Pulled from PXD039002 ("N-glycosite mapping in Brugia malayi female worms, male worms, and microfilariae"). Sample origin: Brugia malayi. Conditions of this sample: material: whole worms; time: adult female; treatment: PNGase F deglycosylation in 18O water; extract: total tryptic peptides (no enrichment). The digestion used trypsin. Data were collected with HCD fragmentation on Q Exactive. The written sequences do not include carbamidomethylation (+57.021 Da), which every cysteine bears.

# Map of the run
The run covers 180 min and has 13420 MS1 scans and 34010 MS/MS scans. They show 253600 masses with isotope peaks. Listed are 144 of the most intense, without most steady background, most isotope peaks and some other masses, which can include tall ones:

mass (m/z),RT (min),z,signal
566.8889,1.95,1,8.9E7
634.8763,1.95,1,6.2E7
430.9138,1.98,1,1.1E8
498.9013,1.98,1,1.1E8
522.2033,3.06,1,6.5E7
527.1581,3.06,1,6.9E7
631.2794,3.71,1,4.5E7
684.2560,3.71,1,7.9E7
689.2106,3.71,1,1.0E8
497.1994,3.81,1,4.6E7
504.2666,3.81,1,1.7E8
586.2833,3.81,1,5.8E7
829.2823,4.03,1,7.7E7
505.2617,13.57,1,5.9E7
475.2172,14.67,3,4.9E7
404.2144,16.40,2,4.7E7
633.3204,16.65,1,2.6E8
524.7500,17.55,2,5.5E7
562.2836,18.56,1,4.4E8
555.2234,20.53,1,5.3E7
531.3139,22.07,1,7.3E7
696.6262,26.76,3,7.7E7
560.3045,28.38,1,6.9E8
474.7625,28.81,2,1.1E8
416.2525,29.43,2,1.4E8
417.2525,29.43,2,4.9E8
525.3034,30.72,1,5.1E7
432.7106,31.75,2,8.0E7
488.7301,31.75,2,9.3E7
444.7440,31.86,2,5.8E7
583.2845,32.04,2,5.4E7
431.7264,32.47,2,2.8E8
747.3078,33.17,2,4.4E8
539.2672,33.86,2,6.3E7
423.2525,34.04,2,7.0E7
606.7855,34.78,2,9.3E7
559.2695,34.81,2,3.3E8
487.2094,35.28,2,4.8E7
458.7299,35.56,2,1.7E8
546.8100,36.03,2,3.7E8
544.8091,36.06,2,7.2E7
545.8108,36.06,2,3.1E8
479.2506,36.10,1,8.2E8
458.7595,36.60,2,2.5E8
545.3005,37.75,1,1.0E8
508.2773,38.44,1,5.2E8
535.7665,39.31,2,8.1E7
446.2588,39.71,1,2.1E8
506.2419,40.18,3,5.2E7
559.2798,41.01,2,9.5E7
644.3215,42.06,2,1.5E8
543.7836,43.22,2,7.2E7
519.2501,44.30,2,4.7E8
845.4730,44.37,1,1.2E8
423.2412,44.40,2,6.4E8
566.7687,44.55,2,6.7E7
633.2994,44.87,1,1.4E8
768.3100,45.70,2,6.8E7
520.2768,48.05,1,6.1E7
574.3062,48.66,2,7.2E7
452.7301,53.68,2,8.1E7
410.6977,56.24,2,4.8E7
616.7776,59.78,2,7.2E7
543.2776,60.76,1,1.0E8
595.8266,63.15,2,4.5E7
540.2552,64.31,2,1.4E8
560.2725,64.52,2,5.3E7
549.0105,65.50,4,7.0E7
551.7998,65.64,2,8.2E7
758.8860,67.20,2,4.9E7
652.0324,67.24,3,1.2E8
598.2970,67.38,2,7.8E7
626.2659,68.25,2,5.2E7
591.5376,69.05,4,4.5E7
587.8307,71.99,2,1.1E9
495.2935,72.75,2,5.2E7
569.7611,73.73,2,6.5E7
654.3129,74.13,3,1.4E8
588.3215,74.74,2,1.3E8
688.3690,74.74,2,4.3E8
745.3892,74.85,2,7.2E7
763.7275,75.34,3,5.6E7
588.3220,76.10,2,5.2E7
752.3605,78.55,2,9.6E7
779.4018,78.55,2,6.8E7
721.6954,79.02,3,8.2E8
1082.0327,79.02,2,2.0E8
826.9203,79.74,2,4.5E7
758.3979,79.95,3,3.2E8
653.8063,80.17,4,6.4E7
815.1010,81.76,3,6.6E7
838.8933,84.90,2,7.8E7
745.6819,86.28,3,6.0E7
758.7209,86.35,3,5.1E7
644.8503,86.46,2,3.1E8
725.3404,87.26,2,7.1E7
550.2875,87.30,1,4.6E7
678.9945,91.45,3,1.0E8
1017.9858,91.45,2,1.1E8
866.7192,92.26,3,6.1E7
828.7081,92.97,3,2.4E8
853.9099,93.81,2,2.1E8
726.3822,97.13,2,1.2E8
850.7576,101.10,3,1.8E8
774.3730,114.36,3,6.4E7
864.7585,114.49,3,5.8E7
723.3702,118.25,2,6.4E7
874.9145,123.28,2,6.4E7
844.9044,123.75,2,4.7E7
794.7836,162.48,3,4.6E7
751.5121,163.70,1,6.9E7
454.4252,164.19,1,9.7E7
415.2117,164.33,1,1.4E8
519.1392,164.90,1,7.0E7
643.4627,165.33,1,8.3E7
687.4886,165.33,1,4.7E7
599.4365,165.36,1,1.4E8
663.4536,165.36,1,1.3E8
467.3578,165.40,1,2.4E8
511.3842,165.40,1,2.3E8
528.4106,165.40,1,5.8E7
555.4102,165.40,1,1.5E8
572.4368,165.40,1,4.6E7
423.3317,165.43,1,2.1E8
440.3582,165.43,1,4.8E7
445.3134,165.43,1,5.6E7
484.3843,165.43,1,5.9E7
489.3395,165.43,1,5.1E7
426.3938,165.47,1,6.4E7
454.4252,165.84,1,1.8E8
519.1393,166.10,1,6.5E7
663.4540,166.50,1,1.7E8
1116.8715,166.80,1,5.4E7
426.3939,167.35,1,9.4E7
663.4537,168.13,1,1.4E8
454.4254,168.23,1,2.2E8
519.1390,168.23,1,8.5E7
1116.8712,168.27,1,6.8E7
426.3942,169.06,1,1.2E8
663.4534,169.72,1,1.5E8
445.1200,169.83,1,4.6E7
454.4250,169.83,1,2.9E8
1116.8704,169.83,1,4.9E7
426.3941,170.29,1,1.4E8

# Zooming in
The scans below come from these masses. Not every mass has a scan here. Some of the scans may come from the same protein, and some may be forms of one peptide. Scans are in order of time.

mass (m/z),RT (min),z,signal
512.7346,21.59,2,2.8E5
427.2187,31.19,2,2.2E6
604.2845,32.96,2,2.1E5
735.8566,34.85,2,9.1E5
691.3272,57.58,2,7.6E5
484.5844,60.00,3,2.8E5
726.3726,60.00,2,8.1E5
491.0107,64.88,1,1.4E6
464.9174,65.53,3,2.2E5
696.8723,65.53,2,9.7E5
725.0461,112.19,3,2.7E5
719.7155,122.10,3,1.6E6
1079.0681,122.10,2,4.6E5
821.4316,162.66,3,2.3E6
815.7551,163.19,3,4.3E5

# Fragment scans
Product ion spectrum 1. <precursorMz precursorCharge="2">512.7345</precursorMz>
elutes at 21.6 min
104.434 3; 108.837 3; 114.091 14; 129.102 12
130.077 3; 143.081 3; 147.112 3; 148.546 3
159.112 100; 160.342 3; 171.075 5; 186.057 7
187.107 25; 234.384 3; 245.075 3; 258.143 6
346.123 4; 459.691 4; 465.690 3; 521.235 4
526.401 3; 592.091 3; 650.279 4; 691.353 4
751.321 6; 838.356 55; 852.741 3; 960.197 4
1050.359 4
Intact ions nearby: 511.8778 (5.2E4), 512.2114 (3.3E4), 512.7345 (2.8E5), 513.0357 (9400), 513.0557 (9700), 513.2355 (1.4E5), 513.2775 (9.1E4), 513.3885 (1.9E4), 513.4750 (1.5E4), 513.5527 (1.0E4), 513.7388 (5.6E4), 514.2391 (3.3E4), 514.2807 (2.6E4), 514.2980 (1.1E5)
Top hit: SVSTEDMQK
Match probability: 0.99
From: LIM zinc-binding domain-containing protein (A0A8L7TGA5)
Explained peaks:
104.434 3 ?; 108.837 3 ?; 114.091 14 ?; 129.102 12 y1-H2O
130.077 3 ?; 143.081 3 ?; 147.112 3 y1; 148.546 3 ?
159.112 100 a2; 160.342 3 ?; 171.075 5 ?; 186.057 7 ?
187.107 25 b2; 234.384 3 ?; 245.075 3 internal ED; 258.143 6 y2-NH3
346.123 4 internal TED; 459.691 4 ?; 465.690 3 ?; 521.235 4 y4
526.401 3 ?; 592.091 3 ?; 650.279 4 y5; 691.353 4 ?
751.321 6 y6; 838.356 55 y7; 852.741 3 ?; 960.197 4 ?
1050.359 4 ?

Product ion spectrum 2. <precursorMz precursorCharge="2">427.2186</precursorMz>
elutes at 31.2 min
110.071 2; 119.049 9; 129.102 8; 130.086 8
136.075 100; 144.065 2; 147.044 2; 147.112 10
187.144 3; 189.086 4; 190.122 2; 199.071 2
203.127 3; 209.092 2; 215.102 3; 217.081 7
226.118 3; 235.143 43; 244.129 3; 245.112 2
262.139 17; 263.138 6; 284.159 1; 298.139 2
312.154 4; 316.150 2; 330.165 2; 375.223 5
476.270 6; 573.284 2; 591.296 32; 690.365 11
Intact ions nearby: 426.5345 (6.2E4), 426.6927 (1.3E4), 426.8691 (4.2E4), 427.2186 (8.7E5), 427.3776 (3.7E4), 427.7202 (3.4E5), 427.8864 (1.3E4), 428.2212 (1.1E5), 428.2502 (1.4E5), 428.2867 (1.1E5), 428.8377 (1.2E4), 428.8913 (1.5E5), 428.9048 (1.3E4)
Top hit: YVDTLDK
Match probability: 0.99
From: Bm4435 (Bm4435, A0A4E9EYK4)
Explained peaks:
110.071 2 ?; 119.049 9 ?; 129.102 8 y1-H2O; 130.086 8 y1-NH3
136.075 100 imm Y; 144.065 2 ?; 147.044 2 ?; 147.112 10 y1
187.144 3 ?; 189.086 4 internal DT-CO; 190.122 2 ?; 199.071 2 internal DT-H2O
203.127 3 ?; 209.092 2 ?; 215.102 3 internal VD; 217.081 7 internal DT
226.118 3 ?; 235.143 43 a2; 244.129 3 y2-H2O; 245.112 2 y2-NH3
262.139 17 y2; 263.138 6 b2; 284.159 1 ?; 298.139 2 internal VDT-H2O
312.154 4 internal DTL-H2O; 316.150 2 internal VDT; 330.165 2 internal DTL; 375.223 5 y3
476.270 6 y4; 573.284 2 y5-H2O; 591.296 32 y5; 690.365 11 y6

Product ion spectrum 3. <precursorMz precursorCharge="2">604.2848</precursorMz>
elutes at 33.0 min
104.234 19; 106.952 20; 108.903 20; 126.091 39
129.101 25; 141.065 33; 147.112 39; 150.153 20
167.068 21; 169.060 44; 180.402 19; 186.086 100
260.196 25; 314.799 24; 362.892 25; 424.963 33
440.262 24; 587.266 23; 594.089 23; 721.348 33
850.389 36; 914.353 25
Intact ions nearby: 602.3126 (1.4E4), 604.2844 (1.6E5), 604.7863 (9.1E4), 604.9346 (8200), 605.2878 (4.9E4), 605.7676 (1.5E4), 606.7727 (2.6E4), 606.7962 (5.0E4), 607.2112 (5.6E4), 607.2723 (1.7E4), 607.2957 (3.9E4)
Top hit: ANTAENESMLK
Match probability: 0.95
From: BMA-HKE-4.2 (Bma-hke-4.2, A0A0H5S4N3)
Explained peaks:
104.234 19 ?; 106.952 20 ?; 108.903 20 ?; 126.091 39 ?
129.101 25 y1-H2O; 141.065 33 ?; 147.112 39 y1; 150.153 20 ?
167.068 21 ?; 169.060 44 b2-NH3; 180.402 19 ?; 186.086 100 b2
260.196 25 y2; 314.799 24 ?; 362.892 25 ?; 424.963 33 ?
440.262 24 ?; 587.266 23 ?; 594.089 23 ?; 721.348 33 y6
850.389 36 y7; 914.353 25 ?

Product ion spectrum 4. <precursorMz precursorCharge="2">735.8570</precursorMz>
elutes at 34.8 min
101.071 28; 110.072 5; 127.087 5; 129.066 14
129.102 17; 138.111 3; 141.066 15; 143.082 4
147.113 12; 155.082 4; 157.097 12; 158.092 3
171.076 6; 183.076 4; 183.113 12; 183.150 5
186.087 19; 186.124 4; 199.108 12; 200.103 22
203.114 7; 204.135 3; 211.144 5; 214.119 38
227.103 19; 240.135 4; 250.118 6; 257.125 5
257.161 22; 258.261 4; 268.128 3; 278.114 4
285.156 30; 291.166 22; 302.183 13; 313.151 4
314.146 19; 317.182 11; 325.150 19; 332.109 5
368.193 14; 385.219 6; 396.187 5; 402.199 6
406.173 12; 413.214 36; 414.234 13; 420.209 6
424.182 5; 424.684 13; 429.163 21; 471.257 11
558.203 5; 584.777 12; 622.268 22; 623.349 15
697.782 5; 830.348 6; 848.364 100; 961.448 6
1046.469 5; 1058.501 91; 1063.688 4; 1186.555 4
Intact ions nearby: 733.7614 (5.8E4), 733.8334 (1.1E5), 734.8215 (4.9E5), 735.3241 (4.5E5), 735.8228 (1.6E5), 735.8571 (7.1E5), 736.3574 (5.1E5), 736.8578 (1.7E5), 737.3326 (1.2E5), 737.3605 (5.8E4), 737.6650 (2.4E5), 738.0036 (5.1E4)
Top hit: VGGAQPIPESDESGK
Match probability: 0.99
From: Arrestin domain containing protein (bma-arrd-25, A0A0J9XZ19)
Explained peaks:
101.071 28 imm Q; 110.072 5 ?; 127.087 5 ?; 129.066 14 internal GA
129.102 17 a2; 138.111 3 ?; 141.066 15 ?; 143.082 4 ?
147.113 12 y1; 155.082 4 ?; 157.097 12 b2; 158.092 3 ?
171.076 6 ?; 183.076 4 ?; 183.113 12 ?; 183.150 5 internal PI-CO
186.087 19 internal GGA; 186.124 4 a3; 199.108 12 internal PE-CO; 200.103 22 internal AQ
203.114 7 ?; 204.135 3 y2; 211.144 5 internal PI; 214.119 38 b3
227.103 19 internal PE; 240.135 4 ?; 250.118 6 ?; 257.125 5 internal GAQ
257.161 22 a4; 258.261 4 ?; 268.128 3 ?; 278.114 4 ?
285.156 30 b4; 291.166 22 y3; 302.183 13 ?; 313.151 4 ?
314.146 19 internal GGAQ; 317.182 11 ?; 325.150 19 ?; 332.109 5 internal ESD
368.193 14 ?; 385.219 6 a5; 396.187 5 b5-NH3; 402.199 6 y4-H2O
406.173 12 ?; 413.214 36 b5; 414.234 13 ?; 420.209 6 y4
424.182 5 ?; 424.684 13 y8++; 429.163 21 internal PESD; 471.257 11 ?
558.203 5 internal PESDE; 584.777 12 y11-H2O++; 622.268 22 y6; 623.349 15 b7
697.782 5 ?; 830.348 6 y8-H2O; 848.364 100 y8; 961.448 6 y9
1046.469 5 ?; 1058.501 91 y10; 1063.688 4 ?; 1186.555 4 y11

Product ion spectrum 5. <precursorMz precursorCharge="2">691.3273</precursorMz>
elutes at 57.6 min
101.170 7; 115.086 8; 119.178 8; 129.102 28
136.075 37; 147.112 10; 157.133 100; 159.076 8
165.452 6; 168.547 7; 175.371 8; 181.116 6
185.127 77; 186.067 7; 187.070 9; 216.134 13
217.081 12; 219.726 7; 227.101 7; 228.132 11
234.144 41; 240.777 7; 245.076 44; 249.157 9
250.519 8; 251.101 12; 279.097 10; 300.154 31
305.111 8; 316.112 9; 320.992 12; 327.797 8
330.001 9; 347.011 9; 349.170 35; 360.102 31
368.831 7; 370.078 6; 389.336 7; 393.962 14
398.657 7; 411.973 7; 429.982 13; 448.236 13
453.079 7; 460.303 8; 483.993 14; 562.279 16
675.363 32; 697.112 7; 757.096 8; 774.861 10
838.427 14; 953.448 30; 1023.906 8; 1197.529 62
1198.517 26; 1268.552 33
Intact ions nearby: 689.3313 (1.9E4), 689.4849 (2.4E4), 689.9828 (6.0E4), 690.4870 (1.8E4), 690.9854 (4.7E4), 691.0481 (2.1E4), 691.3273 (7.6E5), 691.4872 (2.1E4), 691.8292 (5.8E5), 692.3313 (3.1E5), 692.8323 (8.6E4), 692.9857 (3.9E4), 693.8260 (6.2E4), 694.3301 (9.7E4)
Top hit: unassigned

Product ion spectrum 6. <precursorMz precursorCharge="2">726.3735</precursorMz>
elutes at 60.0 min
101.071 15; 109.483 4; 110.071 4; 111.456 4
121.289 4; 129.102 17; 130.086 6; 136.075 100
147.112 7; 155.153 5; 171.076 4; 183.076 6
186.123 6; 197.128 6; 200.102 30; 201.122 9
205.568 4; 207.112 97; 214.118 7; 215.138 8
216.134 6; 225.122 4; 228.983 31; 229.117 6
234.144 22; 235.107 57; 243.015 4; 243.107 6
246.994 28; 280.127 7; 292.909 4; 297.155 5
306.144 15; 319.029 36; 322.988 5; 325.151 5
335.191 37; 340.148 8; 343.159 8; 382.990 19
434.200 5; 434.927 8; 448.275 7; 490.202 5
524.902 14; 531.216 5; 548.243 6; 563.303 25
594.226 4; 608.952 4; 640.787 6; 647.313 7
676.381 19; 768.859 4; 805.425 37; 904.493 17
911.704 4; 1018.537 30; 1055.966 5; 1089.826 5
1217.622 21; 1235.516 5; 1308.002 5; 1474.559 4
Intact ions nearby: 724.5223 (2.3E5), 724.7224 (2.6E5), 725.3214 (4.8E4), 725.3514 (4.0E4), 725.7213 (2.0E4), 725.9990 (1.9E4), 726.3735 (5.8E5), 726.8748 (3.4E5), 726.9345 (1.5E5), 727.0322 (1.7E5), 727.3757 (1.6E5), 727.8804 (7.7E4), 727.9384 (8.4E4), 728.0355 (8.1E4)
Top hit: AYAQNVEIDITSK
Match probability: 0.99
From: Bm4435 (Bm4435, A0A4E9EYK4)
Explained peaks:
101.071 15 imm Q; 109.483 4 ?; 110.071 4 ?; 111.456 4 ?
121.289 4 ?; 129.102 17 y1-H2O; 130.086 6 y1-NH3; 136.075 100 imm Y
147.112 7 y1; 155.153 5 ?; 171.076 4 ?; 183.076 6 ?
186.123 6 internal NV-CO; 197.128 6 internal IT-H2O; 200.102 30 internal AQ; 201.122 9 internal VE-CO
205.568 4 ?; 207.112 97 a2; 214.118 7 internal NV; 215.138 8 internal IT
216.134 6 y2-H2O; 225.122 4 ?; 228.983 31 ?; 229.117 6 internal VE
234.144 22 y2; 235.107 57 b2; 243.015 4 ?; 243.107 6 internal QN
246.994 28 ?; 280.127 7 ?; 292.909 4 ?; 297.155 5 ?
306.144 15 b3; 319.029 36 ?; 322.988 5 ?; 325.151 5 internal NVE-H2O
335.191 37 y3; 340.148 8 ?; 343.159 8 internal NVE; 382.990 19 ?
434.200 5 b4; 434.927 8 ?; 448.275 7 y4; 490.202 5 ?
524.902 14 ?; 531.216 5 b5-NH3; 548.243 6 b5; 563.303 25 y5
594.226 4 ?; 608.952 4 ?; 640.787 6 ?; 647.313 7 b6
676.381 19 y6; 768.859 4 ?; 805.425 37 y7; 904.493 17 y8
911.704 4 ?; 1018.537 30 y9; 1055.966 5 ?; 1089.826 5 ?
1217.622 21 y11; 1235.516 5 ?; 1308.002 5 ?; 1474.559 4 ?

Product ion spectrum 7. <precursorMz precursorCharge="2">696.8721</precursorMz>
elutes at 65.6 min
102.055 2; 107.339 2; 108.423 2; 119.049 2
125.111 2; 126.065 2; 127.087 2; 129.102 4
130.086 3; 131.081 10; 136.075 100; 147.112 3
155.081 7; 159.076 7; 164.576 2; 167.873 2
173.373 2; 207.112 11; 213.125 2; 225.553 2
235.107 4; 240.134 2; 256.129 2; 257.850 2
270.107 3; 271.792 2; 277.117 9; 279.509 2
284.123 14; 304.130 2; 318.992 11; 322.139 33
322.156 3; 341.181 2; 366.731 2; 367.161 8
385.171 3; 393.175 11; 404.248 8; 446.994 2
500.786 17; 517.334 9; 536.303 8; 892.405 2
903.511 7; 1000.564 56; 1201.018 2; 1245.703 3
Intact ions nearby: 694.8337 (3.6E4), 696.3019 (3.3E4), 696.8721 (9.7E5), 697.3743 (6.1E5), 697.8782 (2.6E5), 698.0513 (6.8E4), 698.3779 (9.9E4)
Top hit: SAYAPGETVIGSIK
Match probability: 0.99
From: Arrestin domain containing protein (bma-arrd-25, A0A0J9XZ19)
Explained peaks:
102.055 2 imm E; 107.339 2 ?; 108.423 2 ?; 119.049 2 ?
125.111 2 ?; 126.065 2 ?; 127.087 2 internal PG-CO; 129.102 4 y1-H2O
130.086 3 y1-NH3; 131.081 10 a2; 136.075 100 imm Y; 147.112 3 y1
155.081 7 internal PG; 159.076 7 b2; 164.576 2 ?; 167.873 2 ?
173.373 2 ?; 207.112 11 internal AY-CO; 213.125 2 ?; 225.553 2 ?
235.107 4 internal AY; 240.134 2 ?; 256.129 2 ?; 257.850 2 ?
270.107 3 ?; 271.792 2 ?; 277.117 9 ?; 279.509 2 ?
284.123 14 internal PGE; 304.130 2 b3-H2O; 318.992 11 ?; 322.139 33 b3
322.156 3 ?; 341.181 2 ?; 366.731 2 ?; 367.161 8 ?
385.171 3 internal PGET; 393.175 11 b4; 404.248 8 y4; 446.994 2 ?
500.786 17 y10++; 517.334 9 y5; 536.303 8 y11++; 892.405 2 ?
903.511 7 y9; 1000.564 56 y10; 1201.018 2 ?; 1245.703 3 ?

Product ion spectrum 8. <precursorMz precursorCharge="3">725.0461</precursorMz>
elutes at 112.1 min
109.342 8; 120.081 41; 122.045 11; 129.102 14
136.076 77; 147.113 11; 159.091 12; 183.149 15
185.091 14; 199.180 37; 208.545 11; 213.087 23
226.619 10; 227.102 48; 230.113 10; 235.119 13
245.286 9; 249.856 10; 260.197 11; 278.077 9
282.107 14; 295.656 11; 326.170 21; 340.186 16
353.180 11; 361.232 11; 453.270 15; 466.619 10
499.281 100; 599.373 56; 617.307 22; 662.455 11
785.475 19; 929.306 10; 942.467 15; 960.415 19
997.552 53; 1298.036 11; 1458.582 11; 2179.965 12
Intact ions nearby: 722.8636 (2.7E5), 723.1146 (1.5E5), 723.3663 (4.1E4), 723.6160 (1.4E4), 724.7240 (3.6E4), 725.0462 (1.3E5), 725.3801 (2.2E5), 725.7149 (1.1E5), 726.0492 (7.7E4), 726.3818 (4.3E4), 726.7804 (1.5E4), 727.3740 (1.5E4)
Top hit: LIGWM[+15.9949]PIDYAPDSVPEIIK
Match probability: 0.90
From: Bm4435 (Bm4435, A0A4E9EYK4)
Explained peaks:
109.342 8 ?; 120.081 41 ?; 122.045 11 ?; 129.102 14 y1-H2O
136.076 77 imm Y; 147.113 11 y1; 159.091 12 imm W; 183.149 15 ?
185.091 14 internal PD-CO; 199.180 37 a2; 208.545 11 ?; 213.087 23 internal PD
226.619 10 ?; 227.102 48 internal PE; 230.113 10 ?; 235.119 13 ?
245.286 9 ?; 249.856 10 ?; 260.197 11 y2; 278.077 9 ?
282.107 14 ?; 295.656 11 ?; 326.170 21 internal PID; 340.186 16 internal PEI
353.180 11 ?; 361.232 11 ?; 453.270 15 internal PEII; 466.619 10 ?
499.281 100 y9++; 599.373 56 y5; 617.307 22 b5; 662.455 11 ?
785.475 19 y7; 929.306 10 ?; 942.467 15 b8; 960.415 19 ?
997.552 53 y9; 1298.036 11 ?; 1458.582 11 ?; 2179.965 12 ?

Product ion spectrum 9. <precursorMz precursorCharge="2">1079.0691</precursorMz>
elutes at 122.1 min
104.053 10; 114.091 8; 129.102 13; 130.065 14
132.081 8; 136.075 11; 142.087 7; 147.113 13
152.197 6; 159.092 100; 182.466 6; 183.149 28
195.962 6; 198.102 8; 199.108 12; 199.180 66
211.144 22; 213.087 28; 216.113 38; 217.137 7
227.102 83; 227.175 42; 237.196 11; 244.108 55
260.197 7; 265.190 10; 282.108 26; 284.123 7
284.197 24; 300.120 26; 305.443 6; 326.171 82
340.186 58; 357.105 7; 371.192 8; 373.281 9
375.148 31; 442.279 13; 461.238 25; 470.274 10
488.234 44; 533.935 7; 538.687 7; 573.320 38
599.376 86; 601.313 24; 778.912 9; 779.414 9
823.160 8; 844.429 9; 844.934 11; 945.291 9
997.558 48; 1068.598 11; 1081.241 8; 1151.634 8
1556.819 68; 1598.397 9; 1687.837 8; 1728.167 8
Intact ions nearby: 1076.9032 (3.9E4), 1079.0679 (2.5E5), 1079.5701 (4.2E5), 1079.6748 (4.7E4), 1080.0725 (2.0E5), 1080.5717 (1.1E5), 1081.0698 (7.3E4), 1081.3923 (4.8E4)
Against scan 8, the neutral mass is about 15.99 Da lighter. Shared peaks include that scan's y1, y2, y5 and y9. Shifted by that mass: that scan's b5 to 601.313.
Top hit: LIGWMPIDYAPDSVPEIIK
Match probability: 0.99
From: Bm4435 (Bm4435, A0A4E9EYK4)
Explained peaks:
104.053 10 imm M; 114.091 8 ?; 129.102 13 y1-H2O; 130.065 14 ?
132.081 8 ?; 136.075 11 imm Y; 142.087 7 ?; 147.113 13 y1
152.197 6 ?; 159.092 100 imm W; 182.466 6 ?; 183.149 28 internal PI-CO
195.962 6 ?; 198.102 8 ?; 199.108 12 internal PE-CO; 199.180 66 a2
211.144 22 internal PI; 213.087 28 internal PD; 216.113 38 internal GW-CO; 217.137 7 ?
227.102 83 internal PE; 227.175 42 b2; 237.196 11 ?; 244.108 55 internal GW
260.197 7 y2; 265.190 10 ?; 282.108 26 internal PDS-H2O; 284.123 7 internal APD
284.197 24 b3; 300.120 26 internal PDS; 305.443 6 ?; 326.171 82 internal PID
340.186 58 internal PEI; 357.105 7 ?; 371.192 8 ?; 373.281 9 y3
375.148 31 internal GWM; 442.279 13 a4; 461.238 25 ?; 470.274 10 b4
488.234 44 internal IGWM; 533.935 7 ?; 538.687 7 ?; 573.320 38 a5
599.376 86 y5; 601.313 24 b5; 778.912 9 y14++; 779.414 9 y14++ isotope
823.160 8 ?; 844.429 9 y15++; 844.934 11 y15++ isotope; 945.291 9 ?
997.558 48 y9; 1068.598 11 y10; 1081.241 8 ?; 1151.634 8 ?
1556.819 68 y14; 1598.397 9 ?; 1687.837 8 ?; 1728.167 8 ?

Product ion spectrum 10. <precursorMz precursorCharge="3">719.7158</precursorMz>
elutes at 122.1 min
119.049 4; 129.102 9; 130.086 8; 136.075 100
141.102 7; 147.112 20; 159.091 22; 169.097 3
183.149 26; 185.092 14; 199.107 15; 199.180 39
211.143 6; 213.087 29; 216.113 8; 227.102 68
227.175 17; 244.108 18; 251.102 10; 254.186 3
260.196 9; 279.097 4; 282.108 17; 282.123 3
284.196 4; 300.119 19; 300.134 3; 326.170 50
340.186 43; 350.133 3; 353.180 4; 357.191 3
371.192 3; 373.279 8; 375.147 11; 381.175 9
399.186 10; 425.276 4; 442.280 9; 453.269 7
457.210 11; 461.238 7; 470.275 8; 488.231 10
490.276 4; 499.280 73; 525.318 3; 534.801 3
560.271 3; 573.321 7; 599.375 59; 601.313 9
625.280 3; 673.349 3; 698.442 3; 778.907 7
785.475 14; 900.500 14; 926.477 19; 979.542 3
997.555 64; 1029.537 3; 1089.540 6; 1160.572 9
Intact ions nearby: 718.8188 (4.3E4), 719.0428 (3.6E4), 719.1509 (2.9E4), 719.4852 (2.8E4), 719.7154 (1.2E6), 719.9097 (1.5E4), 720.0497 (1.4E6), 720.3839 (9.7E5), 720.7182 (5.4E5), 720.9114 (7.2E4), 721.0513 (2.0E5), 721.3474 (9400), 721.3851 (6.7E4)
The same neutral mass as scan 9, at another charge and at about the same time. Shared peaks include that scan's b4, b5, y1, y2, y3, y5, y9 and y14++.
Top hit: LIGWMPIDYAPDSVPEIIK
Match probability: 0.99
From: Bm4435 (Bm4435, A0A4E9EYK4)
Explained peaks:
119.049 4 ?; 129.102 9 y1-H2O; 130.086 8 y1-NH3; 136.075 100 imm Y
141.102 7 internal AP-CO; 147.112 20 y1; 159.091 22 imm W; 169.097 3 internal AP
183.149 26 internal PI-CO; 185.092 14 internal PD-CO; 199.107 15 internal PE-CO; 199.180 39 a2
211.143 6 internal PI; 213.087 29 internal PD; 216.113 8 internal GW-CO; 227.102 68 internal PE
227.175 17 b2; 244.108 18 internal GW; 251.102 10 internal DY-CO; 254.186 3 ?
260.196 9 y2; 279.097 4 internal DY; 282.108 17 internal PDS-H2O; 282.123 3 ?
284.196 4 b3; 300.119 19 internal PDS; 300.134 3 ?; 326.170 50 internal PID
340.186 43 internal PEI; 350.133 3 internal DYA; 353.180 4 ?; 357.191 3 internal IGW
371.192 3 ?; 373.279 8 y3; 375.147 11 internal GWM; 381.175 9 ?
399.186 10 internal PDSV; 425.276 4 ?; 442.280 9 a4; 453.269 7 internal PEII
457.210 11 internal MPID; 461.238 7 ?; 470.275 8 b4; 488.231 10 internal IGWM
490.276 4 y9-H2O++; 499.280 73 y9++; 525.318 3 ?; 534.801 3 y10++
560.271 3 internal PIDYA; 573.321 7 a5; 599.375 59 y5; 601.313 9 b5
625.280 3 internal PDSVPE; 673.349 3 ?; 698.442 3 y6; 778.907 7 y14++
785.475 14 y7; 900.500 14 y8; 926.477 19 b8; 979.542 3 y9-H2O
997.555 64 y9; 1029.537 3 ?; 1089.540 6 b9; 1160.572 9 b10

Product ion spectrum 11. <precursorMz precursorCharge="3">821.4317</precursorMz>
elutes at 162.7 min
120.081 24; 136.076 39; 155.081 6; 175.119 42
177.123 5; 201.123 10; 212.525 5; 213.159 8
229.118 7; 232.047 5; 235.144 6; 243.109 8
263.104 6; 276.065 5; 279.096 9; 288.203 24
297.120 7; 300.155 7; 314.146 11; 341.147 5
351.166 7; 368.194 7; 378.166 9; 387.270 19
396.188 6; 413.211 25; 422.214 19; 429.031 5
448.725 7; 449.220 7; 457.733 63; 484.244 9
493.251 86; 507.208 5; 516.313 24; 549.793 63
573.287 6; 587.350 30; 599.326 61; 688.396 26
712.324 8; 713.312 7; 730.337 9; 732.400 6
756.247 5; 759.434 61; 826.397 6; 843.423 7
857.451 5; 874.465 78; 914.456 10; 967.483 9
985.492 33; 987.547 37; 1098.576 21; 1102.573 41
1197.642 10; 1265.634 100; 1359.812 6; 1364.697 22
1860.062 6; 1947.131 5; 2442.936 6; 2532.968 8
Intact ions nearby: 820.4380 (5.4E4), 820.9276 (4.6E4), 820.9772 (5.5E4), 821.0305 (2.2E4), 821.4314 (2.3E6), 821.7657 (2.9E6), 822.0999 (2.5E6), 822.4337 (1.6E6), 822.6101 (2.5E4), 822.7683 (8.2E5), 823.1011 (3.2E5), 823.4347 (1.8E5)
Top hit: QNAVTDTLAALVYDIDATAEVLR
Match probability: 0.99
From: LIM zinc-binding domain-containing protein (A0A8L7TGA5)
Explained peaks:
120.081 24 ?; 136.076 39 imm Y; 155.081 6 ?; 175.119 42 y1
177.123 5 ?; 201.123 10 internal VT; 212.525 5 ?; 213.159 8 internal LV
229.118 7 internal DI; 232.047 5 ?; 235.144 6 ?; 243.109 8 b2
263.104 6 ?; 276.065 5 ?; 279.096 9 internal YD; 288.203 24 y2
297.120 7 b3-NH3; 300.155 7 internal IDA; 314.146 11 b3; 341.147 5 ?
351.166 7 ?; 368.194 7 ?; 378.166 9 internal VYD; 387.270 19 y3
396.188 6 b4-NH3; 413.211 25 b4; 422.214 19 ?; 429.031 5 ?
448.725 7 ?; 449.220 7 ?; 457.733 63 ?; 484.244 9 ?
493.251 86 ?; 507.208 5 internal YDID; 516.313 24 y4; 549.793 63 ?
573.287 6 ?; 587.350 30 y5; 599.326 61 ?; 688.396 26 y6
712.324 8 b7-H2O; 713.312 7 b7-NH3; 730.337 9 b7; 732.400 6 ?
756.247 5 ?; 759.434 61 y7; 826.397 6 b8-NH3; 843.423 7 b8
857.451 5 ?; 874.465 78 y8; 914.456 10 b9; 967.483 9 b10-H2O
985.492 33 b10; 987.547 37 y9; 1098.576 21 b11; 1102.573 41 y10
1197.642 10 b12; 1265.634 100 y11; 1359.812 6 ?; 1364.697 22 y12
1860.062 6 ?; 1947.131 5 ?; 2442.936 6 ?; 2532.968 8 ?

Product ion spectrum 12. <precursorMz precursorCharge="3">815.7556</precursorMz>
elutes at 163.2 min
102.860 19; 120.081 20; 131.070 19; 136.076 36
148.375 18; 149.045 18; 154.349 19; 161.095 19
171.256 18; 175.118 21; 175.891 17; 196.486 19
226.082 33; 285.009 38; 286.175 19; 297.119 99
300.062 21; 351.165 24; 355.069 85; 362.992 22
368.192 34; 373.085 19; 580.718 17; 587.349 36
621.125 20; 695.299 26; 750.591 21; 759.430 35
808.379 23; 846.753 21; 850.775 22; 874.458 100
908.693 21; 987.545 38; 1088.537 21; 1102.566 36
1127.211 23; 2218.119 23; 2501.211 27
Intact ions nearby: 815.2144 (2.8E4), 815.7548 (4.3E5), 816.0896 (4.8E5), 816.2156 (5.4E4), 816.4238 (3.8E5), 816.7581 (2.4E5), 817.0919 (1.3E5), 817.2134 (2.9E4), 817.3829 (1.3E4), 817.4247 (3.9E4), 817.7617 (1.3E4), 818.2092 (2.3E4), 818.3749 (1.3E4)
Relative to scan 11, this peptide measures about 17.03 Da lighter. Recurring here: that scan's y1, y5, y7, y8, y9 and y10. Shifted by that mass: that scan's b2 to 226.082, b3 to 297.119.
Top hit: [-17.0265]-QNAVTDTLAALVYDIDATAEVLR
Match probability: 0.90
From: LIM zinc-binding domain-containing protein (A0A8L7TGA5)
Explained peaks:
102.860 19 ?; 120.081 20 ?; 131.070 19 ?; 136.076 36 imm Y
148.375 18 ?; 149.045 18 ?; 154.349 19 ?; 161.095 19 ?
171.256 18 ?; 175.118 21 y1; 175.891 17 ?; 196.486 19 ?
226.082 33 b2; 285.009 38 ?; 286.175 19 internal TLA; 297.119 99 b3
300.062 21 ?; 351.165 24 ?; 355.069 85 ?; 362.992 22 ?
368.192 34 ?; 373.085 19 ?; 580.718 17 ?; 587.349 36 y5
621.125 20 ?; 695.299 26 b7-H2O; 750.591 21 ?; 759.430 35 y7
808.379 23 b8-H2O; 846.753 21 ?; 850.775 22 ?; 874.458 100 y8
908.693 21 ?; 987.545 38 y9; 1088.537 21 ?; 1102.566 36 y10
1127.211 23 ?; 2218.119 23 ?; 2501.211 27 ?

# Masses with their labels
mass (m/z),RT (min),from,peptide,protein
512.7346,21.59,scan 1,SVSTEDMQK,LIM zinc-binding domain-containing protein (A0A8L7TGA5)
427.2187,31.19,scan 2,YVDTLDK,Bm4435 (A0A4E9EYK4)
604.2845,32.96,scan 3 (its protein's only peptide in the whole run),ANTAENESMLK,Bma-hke-4.2 (rests on one peptide)
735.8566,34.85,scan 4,VGGAQPIPESDESGK,bma-arrd-25
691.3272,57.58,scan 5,unknown,-
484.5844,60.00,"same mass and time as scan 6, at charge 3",AYAQNVEIDITSK,Bm4435 (A0A4E9EYK4)
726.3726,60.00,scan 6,AYAQNVEIDITSK,Bm4435 (A0A4E9EYK4)
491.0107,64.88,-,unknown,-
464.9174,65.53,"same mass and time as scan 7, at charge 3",SAYAPGETVIGSIK,bma-arrd-25
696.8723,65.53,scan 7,SAYAPGETVIGSIK,bma-arrd-25
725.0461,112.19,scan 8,LIGWM[+15.9949]PIDYAPDSVPEIIK,Bm4435 (A0A4E9EYK4)
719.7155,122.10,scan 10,LIGWMPIDYAPDSVPEIIK,Bm4435 (A0A4E9EYK4)
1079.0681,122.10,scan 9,LIGWMPIDYAPDSVPEIIK,Bm4435 (A0A4E9EYK4)
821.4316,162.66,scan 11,QNAVTDTLAALVYDIDATAEVLR,LIM zinc-binding domain-containing protein (A0A8L7TGA5)
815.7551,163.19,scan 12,[-17.0265]-QNAVTDTLAALVYDIDATAEVLR,LIM zinc-binding domain-containing protein (A0A8L7TGA5)

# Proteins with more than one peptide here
- Scans 1, 11 and 12: 2 peptides of LIM zinc-binding domain-containing protein (A0A8L7TGA5). These scans cover residues 95-103 and 114-136 of its 308 residues.
- Scans 2, 6, 8, 9 and 10: 3 peptides of Bm4435 (Bm4435, A0A4E9EYK4). These scans cover residues 126-132, 209-227 and 298-310 of its 333 residues.
- Scans 4 and 7: 2 peptides of Arrestin domain containing protein (bma-arrd-25, A0A0J9XZ19). These scans cover residues 190-203 and 372-386 of its 451 residues.